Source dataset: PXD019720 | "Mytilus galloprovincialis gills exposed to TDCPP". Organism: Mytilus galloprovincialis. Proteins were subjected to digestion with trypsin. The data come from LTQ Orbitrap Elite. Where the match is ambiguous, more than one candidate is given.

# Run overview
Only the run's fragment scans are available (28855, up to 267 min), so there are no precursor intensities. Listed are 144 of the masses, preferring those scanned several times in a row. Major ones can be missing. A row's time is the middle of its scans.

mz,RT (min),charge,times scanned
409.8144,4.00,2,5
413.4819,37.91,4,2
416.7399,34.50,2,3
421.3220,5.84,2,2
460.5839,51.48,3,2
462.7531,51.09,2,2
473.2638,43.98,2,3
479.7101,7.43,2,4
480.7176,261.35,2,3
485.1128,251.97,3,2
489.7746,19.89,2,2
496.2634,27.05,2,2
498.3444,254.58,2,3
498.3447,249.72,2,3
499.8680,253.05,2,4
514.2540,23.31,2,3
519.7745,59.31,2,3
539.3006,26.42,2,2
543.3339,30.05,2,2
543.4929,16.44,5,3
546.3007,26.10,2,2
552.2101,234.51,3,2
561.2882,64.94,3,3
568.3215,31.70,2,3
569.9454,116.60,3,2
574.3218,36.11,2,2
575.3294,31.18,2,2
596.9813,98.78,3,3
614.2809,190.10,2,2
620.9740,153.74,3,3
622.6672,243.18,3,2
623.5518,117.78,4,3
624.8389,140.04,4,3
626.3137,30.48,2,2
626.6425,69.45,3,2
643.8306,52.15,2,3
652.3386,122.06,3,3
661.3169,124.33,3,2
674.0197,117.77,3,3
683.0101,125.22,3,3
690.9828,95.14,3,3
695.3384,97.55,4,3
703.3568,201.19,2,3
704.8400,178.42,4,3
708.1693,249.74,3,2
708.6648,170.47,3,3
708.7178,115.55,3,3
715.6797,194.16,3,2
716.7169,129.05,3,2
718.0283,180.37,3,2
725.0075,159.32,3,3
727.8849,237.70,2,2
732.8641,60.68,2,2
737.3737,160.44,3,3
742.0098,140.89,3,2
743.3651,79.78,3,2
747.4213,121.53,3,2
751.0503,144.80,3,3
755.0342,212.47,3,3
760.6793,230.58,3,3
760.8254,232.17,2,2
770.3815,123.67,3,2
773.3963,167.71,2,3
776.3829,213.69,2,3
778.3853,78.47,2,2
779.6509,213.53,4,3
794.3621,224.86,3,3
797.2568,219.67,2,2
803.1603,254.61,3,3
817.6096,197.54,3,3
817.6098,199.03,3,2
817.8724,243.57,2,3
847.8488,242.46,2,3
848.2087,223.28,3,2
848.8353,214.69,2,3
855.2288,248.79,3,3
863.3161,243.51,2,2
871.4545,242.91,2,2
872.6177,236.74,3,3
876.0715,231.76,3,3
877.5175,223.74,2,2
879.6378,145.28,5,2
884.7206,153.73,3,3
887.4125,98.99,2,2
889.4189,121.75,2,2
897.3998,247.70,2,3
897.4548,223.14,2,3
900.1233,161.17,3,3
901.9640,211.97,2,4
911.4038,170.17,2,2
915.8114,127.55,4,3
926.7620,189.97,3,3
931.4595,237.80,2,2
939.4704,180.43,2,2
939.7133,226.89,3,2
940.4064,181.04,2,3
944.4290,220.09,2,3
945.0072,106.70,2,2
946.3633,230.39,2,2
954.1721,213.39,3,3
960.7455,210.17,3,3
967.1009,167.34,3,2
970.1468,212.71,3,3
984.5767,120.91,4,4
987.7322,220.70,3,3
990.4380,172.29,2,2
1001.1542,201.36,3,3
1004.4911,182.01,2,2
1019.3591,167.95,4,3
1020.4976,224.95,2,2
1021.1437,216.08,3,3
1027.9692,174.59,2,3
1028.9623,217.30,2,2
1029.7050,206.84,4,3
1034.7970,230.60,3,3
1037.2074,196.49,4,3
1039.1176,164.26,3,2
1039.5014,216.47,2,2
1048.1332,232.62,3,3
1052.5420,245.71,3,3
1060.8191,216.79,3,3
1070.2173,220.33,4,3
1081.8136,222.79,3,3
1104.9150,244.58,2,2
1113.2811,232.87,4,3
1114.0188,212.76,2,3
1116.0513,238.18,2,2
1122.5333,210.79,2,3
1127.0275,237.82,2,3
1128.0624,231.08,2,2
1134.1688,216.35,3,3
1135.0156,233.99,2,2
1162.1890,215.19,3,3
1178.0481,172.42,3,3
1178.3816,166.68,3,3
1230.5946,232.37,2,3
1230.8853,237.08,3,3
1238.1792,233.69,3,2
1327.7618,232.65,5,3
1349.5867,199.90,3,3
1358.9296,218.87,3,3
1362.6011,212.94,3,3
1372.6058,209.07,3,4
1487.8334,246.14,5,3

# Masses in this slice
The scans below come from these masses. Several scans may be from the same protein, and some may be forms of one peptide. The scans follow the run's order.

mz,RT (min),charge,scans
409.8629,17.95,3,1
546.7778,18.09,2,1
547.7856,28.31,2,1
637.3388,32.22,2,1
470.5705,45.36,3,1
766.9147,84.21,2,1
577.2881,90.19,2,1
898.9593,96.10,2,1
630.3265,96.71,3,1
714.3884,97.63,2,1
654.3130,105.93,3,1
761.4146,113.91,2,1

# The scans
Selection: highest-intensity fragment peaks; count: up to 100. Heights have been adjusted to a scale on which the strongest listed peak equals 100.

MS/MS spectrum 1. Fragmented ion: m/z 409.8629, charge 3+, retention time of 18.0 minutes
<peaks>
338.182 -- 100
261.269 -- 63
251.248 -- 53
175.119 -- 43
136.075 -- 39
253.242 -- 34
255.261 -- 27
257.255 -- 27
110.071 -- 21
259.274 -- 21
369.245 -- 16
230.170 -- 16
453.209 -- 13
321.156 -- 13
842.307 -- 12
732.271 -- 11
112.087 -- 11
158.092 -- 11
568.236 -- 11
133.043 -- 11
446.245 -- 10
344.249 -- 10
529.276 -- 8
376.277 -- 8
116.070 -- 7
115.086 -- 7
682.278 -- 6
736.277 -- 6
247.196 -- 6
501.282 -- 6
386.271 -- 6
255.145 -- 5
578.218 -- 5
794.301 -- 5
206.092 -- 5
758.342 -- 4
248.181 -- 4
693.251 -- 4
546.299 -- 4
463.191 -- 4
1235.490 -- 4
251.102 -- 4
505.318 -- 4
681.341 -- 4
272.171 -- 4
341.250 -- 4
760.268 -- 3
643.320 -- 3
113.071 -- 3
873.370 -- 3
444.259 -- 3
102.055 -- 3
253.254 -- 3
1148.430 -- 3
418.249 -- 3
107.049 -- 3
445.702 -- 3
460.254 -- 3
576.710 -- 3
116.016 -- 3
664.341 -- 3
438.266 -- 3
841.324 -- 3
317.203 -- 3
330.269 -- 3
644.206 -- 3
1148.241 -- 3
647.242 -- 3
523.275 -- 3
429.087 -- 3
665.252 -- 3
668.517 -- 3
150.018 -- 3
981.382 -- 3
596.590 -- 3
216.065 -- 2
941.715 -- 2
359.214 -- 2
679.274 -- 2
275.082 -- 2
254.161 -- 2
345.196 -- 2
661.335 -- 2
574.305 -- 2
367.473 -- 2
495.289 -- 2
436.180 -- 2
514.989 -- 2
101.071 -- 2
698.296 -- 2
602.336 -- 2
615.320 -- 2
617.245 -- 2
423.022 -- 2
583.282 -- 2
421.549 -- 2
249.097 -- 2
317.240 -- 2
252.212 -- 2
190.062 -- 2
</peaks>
Likeliest peptide: (+229.16)-RC(+57.02)NDDYR
ID confidence: 99%
From: Uncharacterized protein (MGAL_10B015990, A0A8B6BZF5)
Peak identities:
338.18 y2
175.12 y1
136.08 imm. Y
230.17 whole tag
453.21 y3
321.16 y2-NH3
842.31 y6
112.09 imm. R-NH3
158.09 y1-NH3
568.24 y4
133.04 imm. C(cam)
529.28 b2-NH3
682.28 y5
386.27 b1
758.34 b4-NH3
546.30 b2
643.32 b3-NH3
873.37 b5-NH3
445.70 b5²⁺
665.25 y5-NH3
436.18 y3-NH3

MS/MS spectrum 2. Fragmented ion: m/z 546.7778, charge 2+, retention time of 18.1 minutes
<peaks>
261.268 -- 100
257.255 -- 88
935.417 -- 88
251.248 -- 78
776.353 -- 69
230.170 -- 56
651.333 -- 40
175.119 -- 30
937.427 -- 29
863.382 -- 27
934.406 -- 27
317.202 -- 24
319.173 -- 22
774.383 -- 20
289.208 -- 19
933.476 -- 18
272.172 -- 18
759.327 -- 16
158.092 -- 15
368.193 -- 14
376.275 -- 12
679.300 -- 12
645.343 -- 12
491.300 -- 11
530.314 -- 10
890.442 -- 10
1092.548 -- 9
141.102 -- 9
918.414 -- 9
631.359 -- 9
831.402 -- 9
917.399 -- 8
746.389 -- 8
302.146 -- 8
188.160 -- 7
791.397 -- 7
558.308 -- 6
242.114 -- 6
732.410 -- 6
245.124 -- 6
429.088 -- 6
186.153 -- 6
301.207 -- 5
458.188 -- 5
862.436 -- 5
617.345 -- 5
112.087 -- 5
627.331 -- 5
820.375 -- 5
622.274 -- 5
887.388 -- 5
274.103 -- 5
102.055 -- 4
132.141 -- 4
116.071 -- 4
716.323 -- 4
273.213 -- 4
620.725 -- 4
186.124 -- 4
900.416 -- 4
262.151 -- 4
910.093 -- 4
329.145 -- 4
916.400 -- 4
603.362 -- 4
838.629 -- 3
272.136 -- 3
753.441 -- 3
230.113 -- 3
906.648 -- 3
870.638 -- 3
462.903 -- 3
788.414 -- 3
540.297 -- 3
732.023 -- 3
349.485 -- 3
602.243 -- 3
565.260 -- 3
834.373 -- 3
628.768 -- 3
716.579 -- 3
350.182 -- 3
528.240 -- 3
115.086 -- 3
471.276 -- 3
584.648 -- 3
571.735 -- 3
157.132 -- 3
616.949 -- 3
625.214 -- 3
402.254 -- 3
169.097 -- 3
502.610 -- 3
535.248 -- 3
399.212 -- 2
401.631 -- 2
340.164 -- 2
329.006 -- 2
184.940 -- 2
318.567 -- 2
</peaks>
Likeliest peptide: (+229.16)-SPGSSEGSR
ID confidence: 99%
From: Rho GTPase-activating protein 5 (MGAL_10B048905, A0A8B6EHE7)
Peak identities:
776.35 y8
230.17 whole tag
175.12 y1
317.20 b1
319.17 y3
774.38 b6
289.21 a1
759.33 y8-NH3
158.09 y1-NH3
679.30 y7
645.34 b5
530.31 a4
1092.55 prec
831.40 b7
746.39 a6
302.15 y3-NH3
558.31 b4
242.11 int(PGS)
245.12 y2-NH3
458.19 int(PGSSE)
617.35 a5
112.09 imm. R-NH3
627.33 b5-H2O
622.27 y6
274.10 int(SEG)
102.06 imm. E
262.15 y2
329.15 int(PGSS)
540.30 b4-H2O
471.28 b3
535.25 y5

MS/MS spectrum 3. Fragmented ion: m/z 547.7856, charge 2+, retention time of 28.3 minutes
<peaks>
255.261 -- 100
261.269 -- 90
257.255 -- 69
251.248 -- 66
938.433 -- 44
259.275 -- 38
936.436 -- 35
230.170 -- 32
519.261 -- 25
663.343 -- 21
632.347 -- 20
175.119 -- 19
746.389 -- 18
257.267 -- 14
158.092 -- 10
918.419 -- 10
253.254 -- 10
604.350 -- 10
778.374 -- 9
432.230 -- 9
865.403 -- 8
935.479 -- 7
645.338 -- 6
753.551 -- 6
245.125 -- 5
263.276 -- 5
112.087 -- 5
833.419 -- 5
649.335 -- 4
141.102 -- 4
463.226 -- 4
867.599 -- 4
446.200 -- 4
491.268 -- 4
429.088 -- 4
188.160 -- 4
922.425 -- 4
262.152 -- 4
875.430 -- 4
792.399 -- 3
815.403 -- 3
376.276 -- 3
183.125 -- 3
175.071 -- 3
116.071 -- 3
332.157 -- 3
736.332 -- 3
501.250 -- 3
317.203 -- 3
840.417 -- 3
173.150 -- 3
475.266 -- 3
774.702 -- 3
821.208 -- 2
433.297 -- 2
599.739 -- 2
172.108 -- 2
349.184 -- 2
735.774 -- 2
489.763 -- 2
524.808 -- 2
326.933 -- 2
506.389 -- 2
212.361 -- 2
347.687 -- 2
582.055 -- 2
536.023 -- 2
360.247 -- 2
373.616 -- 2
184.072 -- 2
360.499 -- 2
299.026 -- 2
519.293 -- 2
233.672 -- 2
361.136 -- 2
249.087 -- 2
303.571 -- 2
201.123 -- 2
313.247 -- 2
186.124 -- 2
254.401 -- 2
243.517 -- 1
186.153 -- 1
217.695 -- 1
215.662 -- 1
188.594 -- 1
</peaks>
Likeliest peptide: (+229.16)-SDSINSSR
ID confidence: 99%
From: peptidylprolyl isomerase (MGAL_10B054611, A0A8B6D5D3)
Peak identities:
230.17 whole tag
519.26 b3
663.34 y6
632.35 b4
175.12 y1
746.39 b5
158.09 y1-NH3
604.35 a4
778.37 y7
432.23 b2
645.34 y6-H2O
245.13 y2-NH3
112.09 imm. R-NH3
833.42 b6
463.23 y4
446.20 y4-NH3
491.27 a3
262.15 y2
815.40 b6-H2O
332.16 y3-NH3
501.25 b3-H2O
317.20 b1
349.18 y3

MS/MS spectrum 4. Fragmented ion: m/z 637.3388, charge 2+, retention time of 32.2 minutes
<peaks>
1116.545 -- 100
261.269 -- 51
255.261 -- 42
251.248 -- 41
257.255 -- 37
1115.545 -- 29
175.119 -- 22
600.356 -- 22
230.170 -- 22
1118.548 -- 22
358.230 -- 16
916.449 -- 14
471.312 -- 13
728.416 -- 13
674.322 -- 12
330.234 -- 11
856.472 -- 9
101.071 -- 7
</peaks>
Likeliest peptide: (+229.16)-QLEQQNER
ID confidence: 99%
From: Dynactin 1 (MGAL_10B052977, A0A8B6EGU4)
Peak identities:
175.12 y1
600.36 b3
230.17 whole tag
358.23 b1
916.45 y7
471.31 b2
728.42 b4
674.32 y5
330.23 a1
856.47 b5
101.07 imm. Q

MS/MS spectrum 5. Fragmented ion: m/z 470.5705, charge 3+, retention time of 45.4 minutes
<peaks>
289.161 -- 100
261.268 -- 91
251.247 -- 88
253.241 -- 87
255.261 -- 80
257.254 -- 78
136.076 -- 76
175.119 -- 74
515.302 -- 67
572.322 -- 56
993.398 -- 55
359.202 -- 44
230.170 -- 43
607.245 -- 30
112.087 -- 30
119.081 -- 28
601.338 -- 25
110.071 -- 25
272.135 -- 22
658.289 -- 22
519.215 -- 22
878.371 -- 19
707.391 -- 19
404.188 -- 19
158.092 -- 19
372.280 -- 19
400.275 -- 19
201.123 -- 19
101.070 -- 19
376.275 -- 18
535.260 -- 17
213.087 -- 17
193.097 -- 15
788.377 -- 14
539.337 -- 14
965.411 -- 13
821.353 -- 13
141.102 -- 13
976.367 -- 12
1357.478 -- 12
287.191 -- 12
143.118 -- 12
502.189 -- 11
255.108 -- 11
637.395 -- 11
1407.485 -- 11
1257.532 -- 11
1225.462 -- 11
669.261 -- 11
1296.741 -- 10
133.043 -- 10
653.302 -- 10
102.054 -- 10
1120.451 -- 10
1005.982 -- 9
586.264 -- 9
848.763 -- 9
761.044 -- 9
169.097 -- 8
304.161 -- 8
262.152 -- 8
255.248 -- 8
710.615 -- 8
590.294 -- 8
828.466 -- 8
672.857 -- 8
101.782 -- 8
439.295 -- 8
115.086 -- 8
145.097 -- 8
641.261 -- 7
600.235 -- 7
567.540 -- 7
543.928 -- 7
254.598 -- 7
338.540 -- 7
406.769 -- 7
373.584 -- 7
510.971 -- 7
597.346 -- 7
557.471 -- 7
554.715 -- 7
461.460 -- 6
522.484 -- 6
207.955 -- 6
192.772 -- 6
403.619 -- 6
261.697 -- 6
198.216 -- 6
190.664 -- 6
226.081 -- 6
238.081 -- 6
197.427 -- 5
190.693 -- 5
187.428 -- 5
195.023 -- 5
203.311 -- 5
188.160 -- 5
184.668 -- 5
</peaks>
Likeliest peptide: (+229.16)-GIDGYRDDNR
ID confidence: 99%
From: Major facilitator superfamily (MFS) profile domain-containing protein (MGAL_10B029002, A0A8B6G4L0)
Peak identities:
289.16 y2
136.08 imm. Y
175.12 y1
515.30 b3
572.32 b4
993.40 y8-NH3
230.17 whole tag
112.09 imm. R-NH3
272.14 y2-NH3
658.29 y5-NH3
519.22 y4
878.37 y7-NH3
404.19 y3
158.09 y1-NH3
372.28 a2
400.28 b2
821.35 y6-NH3
287.19 b1
502.19 y4-NH3

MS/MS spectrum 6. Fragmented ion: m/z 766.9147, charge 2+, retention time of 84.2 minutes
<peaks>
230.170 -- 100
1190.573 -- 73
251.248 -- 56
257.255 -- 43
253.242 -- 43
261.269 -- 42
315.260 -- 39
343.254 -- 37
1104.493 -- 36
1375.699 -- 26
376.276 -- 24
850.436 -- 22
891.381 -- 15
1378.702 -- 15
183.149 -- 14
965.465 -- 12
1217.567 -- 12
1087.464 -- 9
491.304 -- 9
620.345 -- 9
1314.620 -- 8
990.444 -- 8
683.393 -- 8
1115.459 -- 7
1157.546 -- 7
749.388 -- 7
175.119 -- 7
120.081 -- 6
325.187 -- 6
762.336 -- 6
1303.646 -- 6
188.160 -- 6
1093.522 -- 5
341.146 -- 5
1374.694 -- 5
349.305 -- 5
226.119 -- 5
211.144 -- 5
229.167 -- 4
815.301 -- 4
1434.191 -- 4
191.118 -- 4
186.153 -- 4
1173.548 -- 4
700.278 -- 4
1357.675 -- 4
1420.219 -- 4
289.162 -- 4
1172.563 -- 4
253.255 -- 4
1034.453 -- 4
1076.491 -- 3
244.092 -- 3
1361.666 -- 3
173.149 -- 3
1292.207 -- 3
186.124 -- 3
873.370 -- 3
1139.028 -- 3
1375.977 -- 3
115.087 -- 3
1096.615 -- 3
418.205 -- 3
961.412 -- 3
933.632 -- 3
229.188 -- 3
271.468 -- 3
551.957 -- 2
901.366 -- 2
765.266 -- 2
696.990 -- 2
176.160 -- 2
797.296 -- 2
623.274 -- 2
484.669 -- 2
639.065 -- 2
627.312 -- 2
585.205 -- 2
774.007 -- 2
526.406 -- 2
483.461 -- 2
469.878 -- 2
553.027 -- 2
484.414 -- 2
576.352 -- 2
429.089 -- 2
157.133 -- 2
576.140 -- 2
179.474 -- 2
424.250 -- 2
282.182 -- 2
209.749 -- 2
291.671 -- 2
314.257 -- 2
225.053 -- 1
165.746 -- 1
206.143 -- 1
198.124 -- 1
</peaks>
Likeliest peptide: (+229.16)-LPQDTEEDK(+229.16)
ID confidence: 99%
From: Formimidoyltransferase-cyclodeaminase (MGAL_10B006279, A0A8B6BG81)
Peak identities:
230.17 whole tag
1190.57 y8
315.26 a1
343.25 b1
376.28 y1
850.44 y5
965.47 y6
491.30 y2
620.35 y3
683.39 b4
1157.55 b8
749.39 y4
1093.52 y7
341.15 int(PQD)
1173.55 y8-NH3
700.28 int(PQDTEE)
1172.56 y8-H2O
1076.49 y7-NH3

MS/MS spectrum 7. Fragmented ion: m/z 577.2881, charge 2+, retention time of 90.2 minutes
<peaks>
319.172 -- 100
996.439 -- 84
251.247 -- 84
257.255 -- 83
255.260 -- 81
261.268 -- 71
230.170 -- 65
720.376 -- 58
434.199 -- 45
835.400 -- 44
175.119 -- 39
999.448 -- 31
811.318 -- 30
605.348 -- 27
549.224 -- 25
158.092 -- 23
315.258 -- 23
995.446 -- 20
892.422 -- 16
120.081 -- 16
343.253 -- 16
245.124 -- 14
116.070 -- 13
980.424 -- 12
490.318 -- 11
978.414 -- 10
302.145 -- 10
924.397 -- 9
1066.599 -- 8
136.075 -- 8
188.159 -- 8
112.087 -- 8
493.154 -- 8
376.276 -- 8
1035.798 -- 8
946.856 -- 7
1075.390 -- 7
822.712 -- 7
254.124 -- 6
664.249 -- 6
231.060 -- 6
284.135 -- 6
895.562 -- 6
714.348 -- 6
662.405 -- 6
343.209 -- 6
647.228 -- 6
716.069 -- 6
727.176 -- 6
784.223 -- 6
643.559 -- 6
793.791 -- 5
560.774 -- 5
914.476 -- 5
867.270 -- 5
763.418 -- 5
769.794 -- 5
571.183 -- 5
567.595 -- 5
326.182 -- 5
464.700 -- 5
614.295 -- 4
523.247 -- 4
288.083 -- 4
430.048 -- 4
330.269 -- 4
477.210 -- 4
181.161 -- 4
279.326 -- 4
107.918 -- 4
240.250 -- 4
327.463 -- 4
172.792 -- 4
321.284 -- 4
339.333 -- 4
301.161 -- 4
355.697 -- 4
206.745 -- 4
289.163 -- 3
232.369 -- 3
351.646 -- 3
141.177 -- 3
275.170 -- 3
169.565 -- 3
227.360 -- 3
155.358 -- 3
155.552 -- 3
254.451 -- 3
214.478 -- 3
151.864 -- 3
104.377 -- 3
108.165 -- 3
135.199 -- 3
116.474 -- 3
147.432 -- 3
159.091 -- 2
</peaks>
Likeliest peptide: (+229.16)-IFDDDGSR
ID confidence: 99%
From: EF-hand domain-containing protein (AM593_08310, A0A3R5Q145)
Peak identities:
319.17 y3
230.17 whole tag
720.38 b4
434.20 y4
835.40 b5
175.12 y1
811.32 y7
605.35 b3
549.22 y5
158.09 y1-NH3
315.26 a1
892.42 b6
120.08 imm. F
343.25 b1
245.12 y2-NH3
490.32 b2
302.15 y3-NH3
112.09 imm. R-NH3
493.15 int(FDDD)
664.25 y6
647.23 y6-NH3
288.08 int(DDG)
301.16 y3-H2O

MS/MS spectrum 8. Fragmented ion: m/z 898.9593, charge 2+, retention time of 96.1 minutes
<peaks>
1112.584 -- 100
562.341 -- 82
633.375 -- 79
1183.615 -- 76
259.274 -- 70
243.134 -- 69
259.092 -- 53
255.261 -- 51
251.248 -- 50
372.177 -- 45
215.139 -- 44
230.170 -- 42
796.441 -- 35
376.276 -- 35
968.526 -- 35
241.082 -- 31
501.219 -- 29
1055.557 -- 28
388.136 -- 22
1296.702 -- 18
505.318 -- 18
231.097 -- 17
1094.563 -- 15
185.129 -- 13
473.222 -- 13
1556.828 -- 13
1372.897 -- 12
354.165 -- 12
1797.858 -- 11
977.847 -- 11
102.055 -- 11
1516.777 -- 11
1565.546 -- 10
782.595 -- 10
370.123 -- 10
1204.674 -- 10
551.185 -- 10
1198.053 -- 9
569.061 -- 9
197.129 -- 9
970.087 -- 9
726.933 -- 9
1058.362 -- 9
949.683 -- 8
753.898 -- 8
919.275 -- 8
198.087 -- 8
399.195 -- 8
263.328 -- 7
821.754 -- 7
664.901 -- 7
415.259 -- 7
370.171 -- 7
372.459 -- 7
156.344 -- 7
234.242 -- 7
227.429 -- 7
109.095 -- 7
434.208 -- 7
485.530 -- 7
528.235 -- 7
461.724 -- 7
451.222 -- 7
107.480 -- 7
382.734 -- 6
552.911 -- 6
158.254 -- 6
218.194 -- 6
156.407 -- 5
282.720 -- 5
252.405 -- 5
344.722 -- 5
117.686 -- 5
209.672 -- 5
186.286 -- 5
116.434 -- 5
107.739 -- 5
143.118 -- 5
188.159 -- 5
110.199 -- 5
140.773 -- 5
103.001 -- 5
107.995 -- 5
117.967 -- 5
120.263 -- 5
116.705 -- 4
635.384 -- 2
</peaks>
Likeliest peptide: IEEELAGSATYAGEK(+229.16)
ID confidence: 99%
From: Enolase (MGAL_10B060766, A0A8B6C2P9)
Peak identities:
1112.58 y9
562.34 y3
633.38 y4
1183.62 y10
243.13 b2
259.09 int(EE)
372.18 b3
215.14 a2
230.17 whole tag
796.44 y5
376.28 y1
968.53 y7
241.08 int(EE-H2O)
501.22 b4
1055.56 y8
388.14 int(EEE)
1296.70 y11
505.32 y2
231.10 int(EE-CO)
1094.56 y9-H2O
185.13 int(LA)
473.22 a4
354.17 b3-H2O
102.06 imm. E
370.12 int(EEE-H2O)

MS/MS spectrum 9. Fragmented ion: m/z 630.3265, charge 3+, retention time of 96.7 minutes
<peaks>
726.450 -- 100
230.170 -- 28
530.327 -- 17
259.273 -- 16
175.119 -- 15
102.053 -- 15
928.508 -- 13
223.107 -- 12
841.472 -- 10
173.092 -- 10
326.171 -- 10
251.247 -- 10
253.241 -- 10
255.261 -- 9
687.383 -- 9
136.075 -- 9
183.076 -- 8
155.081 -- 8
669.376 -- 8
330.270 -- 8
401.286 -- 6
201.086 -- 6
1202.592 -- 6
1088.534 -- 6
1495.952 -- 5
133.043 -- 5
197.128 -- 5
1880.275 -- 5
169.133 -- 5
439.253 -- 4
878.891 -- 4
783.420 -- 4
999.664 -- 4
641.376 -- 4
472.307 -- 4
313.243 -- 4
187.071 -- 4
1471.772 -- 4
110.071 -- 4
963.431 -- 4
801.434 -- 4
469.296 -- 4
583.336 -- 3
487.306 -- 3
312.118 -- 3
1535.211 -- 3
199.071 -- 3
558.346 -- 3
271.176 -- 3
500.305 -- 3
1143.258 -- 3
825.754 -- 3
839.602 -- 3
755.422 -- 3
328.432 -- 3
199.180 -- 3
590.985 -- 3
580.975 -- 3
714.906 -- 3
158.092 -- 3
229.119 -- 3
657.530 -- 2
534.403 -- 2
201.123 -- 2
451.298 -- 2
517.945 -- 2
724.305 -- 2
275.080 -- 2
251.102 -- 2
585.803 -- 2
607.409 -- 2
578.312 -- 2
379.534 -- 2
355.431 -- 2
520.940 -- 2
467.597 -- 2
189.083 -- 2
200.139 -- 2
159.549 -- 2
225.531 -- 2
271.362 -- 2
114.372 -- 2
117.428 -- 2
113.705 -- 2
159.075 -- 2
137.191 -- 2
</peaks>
Likeliest peptide: EAEK(+229.16)NC(+57.02)SDPVELLR
ID confidence: 99%
From: EF-hand domain-containing protein (AM593_08310, A0A3R5Q145)
Peak identities:
726.45 y6
230.17 whole tag
530.33 y4
175.12 y1
102.05 a1
928.51 y8
841.47 y7
173.09 a2
326.17 int(PVE)
687.38 b4
183.08 b2-H2O
669.38 b4-H2O
401.29 y3
201.09 b2
1202.59 y10
1088.53 y9
133.04 imm. C(cam)
197.13 int(PV)
169.13 int(PV-CO)
439.25 int(PVEL)
783.42 b5-H2O
472.31 int(K(+229.16)N)
801.43 b5
469.30 int(EK(+229.16)-H2O)
487.31 int(EK(+229.16))
312.12 b3-H2O
558.35 int(AEK(+229.16))
271.18 y2-NH3
158.09 y1-NH3
229.12 int(VE)
201.12 int(VE-CO)
275.08 int(NC(+57.02))

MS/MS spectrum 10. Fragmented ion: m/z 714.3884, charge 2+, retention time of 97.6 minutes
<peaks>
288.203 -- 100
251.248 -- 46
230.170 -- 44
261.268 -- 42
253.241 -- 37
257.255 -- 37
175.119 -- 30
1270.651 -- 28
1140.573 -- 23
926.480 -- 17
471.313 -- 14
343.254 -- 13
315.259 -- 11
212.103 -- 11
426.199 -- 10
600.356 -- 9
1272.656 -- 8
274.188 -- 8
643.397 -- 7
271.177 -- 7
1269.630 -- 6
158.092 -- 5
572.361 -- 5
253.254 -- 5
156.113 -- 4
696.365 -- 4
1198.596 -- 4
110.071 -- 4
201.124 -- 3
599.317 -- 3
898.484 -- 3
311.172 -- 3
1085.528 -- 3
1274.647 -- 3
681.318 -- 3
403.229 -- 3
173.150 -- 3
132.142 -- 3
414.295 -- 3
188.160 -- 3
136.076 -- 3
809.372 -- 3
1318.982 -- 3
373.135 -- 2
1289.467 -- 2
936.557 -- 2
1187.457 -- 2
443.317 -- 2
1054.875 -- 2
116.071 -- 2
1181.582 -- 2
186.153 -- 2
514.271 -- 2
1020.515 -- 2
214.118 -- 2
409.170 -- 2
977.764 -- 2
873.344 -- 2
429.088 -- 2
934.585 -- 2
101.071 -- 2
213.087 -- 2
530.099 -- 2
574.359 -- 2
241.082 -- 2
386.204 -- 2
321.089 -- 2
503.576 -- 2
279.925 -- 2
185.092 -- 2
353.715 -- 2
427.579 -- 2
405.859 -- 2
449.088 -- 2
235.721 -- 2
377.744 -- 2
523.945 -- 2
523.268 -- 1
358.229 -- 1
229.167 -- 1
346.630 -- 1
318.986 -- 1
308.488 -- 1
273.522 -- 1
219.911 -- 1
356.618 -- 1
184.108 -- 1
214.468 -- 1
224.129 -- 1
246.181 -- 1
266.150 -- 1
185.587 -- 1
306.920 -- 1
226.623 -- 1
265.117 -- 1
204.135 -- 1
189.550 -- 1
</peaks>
Likeliest peptide: (+229.16)-LQEDPNVDIR
ID confidence: 90%
From: Rho GTPase-activating protein 5 (MGAL_10B048905, A0A8B6EHE7)
Peak identities:
288.20 y2
230.17 whole tag
175.12 y1
1140.57 b8
926.48 b6
471.31 b2
343.25 b1
315.26 a1
426.20 int(DPNV)
600.36 b3
271.18 y2-NH3
158.09 y1-NH3
572.36 a3
696.37 y6-NH3
599.32 y5-NH3
898.48 a6
311.17 int(PNV)
1085.53 y9
403.23 y3
373.14 int(QED)
443.32 a2
101.07 imm. Q
386.20 y3-NH3

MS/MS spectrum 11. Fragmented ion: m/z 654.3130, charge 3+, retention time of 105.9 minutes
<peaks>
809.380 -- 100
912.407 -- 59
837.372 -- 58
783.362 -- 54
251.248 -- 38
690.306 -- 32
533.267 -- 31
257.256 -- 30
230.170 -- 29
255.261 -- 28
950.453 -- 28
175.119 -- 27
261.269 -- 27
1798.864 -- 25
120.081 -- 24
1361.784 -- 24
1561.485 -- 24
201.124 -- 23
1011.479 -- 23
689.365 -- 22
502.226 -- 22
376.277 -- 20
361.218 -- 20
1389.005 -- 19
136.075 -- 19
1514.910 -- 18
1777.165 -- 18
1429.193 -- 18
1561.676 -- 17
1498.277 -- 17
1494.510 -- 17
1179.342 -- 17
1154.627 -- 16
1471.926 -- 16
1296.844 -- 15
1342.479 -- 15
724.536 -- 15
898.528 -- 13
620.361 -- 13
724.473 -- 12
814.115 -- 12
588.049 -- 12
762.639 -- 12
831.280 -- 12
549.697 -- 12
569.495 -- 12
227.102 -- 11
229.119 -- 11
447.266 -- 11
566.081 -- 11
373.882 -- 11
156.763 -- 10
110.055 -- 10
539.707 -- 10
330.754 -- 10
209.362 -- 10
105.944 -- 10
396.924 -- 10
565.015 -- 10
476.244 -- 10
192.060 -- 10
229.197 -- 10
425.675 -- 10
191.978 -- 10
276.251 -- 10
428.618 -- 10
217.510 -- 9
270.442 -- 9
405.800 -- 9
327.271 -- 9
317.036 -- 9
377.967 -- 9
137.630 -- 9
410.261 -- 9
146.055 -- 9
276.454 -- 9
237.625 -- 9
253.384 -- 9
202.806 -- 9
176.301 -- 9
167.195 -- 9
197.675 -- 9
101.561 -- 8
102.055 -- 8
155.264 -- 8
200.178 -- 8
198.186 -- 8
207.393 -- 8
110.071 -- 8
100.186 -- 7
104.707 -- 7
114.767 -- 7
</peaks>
Likeliest peptide: ERTDTSFIVESYGDSVR
ID confidence: 99%
From: Uncharacterized protein (MGAL_10B007170, A0A8B6D801)
Peak identities:
809.38 a7
912.41 y8
837.37 b7
783.36 y7
690.31 b6
533.27 y5
950.45 b8
175.12 y1
120.08 imm. F
1011.48 y9
502.23 b4
361.22 y3
136.08 imm. Y
476.24 y4
102.06 a1

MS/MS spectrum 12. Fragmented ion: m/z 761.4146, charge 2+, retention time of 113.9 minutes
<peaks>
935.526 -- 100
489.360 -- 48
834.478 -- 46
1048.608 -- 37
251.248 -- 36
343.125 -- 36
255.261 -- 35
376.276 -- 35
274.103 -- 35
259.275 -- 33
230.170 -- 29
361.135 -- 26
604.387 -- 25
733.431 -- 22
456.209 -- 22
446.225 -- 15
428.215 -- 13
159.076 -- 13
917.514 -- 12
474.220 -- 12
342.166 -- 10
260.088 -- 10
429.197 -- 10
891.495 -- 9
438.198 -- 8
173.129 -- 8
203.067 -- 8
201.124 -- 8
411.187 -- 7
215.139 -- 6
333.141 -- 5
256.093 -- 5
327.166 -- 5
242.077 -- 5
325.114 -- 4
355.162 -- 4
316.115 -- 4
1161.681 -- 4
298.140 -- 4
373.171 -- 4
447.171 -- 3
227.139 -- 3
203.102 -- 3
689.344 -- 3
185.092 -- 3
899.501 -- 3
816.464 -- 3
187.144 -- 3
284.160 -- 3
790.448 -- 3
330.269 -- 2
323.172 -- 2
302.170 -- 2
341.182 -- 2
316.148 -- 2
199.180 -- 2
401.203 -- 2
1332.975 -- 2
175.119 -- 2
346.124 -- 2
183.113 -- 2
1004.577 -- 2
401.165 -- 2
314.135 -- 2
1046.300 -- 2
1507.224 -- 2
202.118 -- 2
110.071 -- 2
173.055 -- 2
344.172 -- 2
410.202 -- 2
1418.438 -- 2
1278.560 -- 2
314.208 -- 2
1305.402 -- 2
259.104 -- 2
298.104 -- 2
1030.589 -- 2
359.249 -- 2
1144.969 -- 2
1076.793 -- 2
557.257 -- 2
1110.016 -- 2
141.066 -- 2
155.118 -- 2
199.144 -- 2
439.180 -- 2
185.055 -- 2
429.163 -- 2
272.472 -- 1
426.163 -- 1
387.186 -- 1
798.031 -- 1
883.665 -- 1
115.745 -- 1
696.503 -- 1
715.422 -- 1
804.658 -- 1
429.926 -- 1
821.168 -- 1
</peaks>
Likeliest peptide: TGDSLITTEDLK(+229.16)
ID confidence: 99%
From: EF-hand domain-containing protein (AM593_08310, A0A3R5Q145)
Peak identities:
935.53 y6
489.36 y2
834.48 y5
1048.61 y7
343.13 b4-H2O
376.28 y1
274.10 b3
230.17 whole tag
361.14 b4
604.39 y3
733.43 y4
456.21 b5-H2O
446.23 a5
159.08 b2
917.51 y6-H2O
474.22 b5
260.09 int(GDS)
173.13 int(SL-CO)
203.07 int(DS)
201.12 int(SL)
215.14 int(IT)
333.14 a4
256.09 b3-H2O
242.08 int(GDS-H2O)
298.14 int(DSL-H2O)
373.17 int(GDSL)
447.17 int(TTED)
203.10 int(TT)
185.09 int(TT-H2O)
816.46 y5-H2O
187.14 int(IT-CO)
316.15 int(DSL)
346.12 int(TED)
183.11 int(SL-H2O)
173.06 int(GD)
314.21 int(SLI)
1030.59 y7-H2O
359.25 y1-NH3
141.07 b2-H2O
185.06 int(DS-H2O)
715.42 y4-H2O

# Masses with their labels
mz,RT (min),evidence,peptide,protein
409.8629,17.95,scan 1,(+229.16)-RC(+57.02)NDDYR,Uncharacterized protein (A0A8B6BZF5)
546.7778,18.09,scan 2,(+229.16)-SPGSSEGSR,Rho GTPase-activating protein 5 (A0A8B6EHE7)
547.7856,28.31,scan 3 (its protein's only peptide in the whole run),(+229.16)-SDSINSSR,peptidylprolyl isomerase (A0A8B6D5D3) (rests on one peptide)
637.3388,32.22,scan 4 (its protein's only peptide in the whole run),(+229.16)-QLEQQNER,Dynactin 1 (A0A8B6EGU4) (rests on one peptide)
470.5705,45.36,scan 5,(+229.16)-GIDGYRDDNR,Major facilitator superfamily (MFS) profile domain-containing protein (A0A8B6G4L0)
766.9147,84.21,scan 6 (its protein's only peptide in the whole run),(+229.16)-LPQDTEEDK(+229.16),Formimidoyltransferase-cyclodeaminase (A0A8B6BG81) (rests on one peptide)
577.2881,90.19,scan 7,(+229.16)-IFDDDGSR,EF-hand domain-containing protein (A0A3R5Q145)
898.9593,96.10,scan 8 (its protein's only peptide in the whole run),IEEELAGSATYAGEK(+229.16),Enolase (A0A8B6C2P9) (rests on one peptide)
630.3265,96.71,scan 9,EAEK(+229.16)NC(+57.02)SDPVELLR,EF-hand domain-containing protein (A0A3R5Q145)
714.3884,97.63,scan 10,(+229.16)-LQEDPNVDIR,Rho GTPase-activating protein 5 (A0A8B6EHE7)
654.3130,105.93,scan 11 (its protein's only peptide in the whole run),ERTDTSFIVESYGDSVR,Uncharacterized protein (A0A8B6D801) (rests on one peptide)
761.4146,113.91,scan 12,TGDSLITTEDLK(+229.16),EF-hand domain-containing protein (A0A3R5Q145)

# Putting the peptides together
- Scans 2 and 10: 2 peptides of Rho GTPase-activating protein 5 (MGAL_10B048905, A0A8B6EHE7). These scans cover residues 1304-1312 and 1473-1482 of its 1518 residues.
- Scans 7, 9 and 12: 3 peptides of EF-hand domain-containing protein (AM593_08310, A0A3R5Q145). These scans cover residues 17-30, 50-57 and 126-137 of its 181 residues.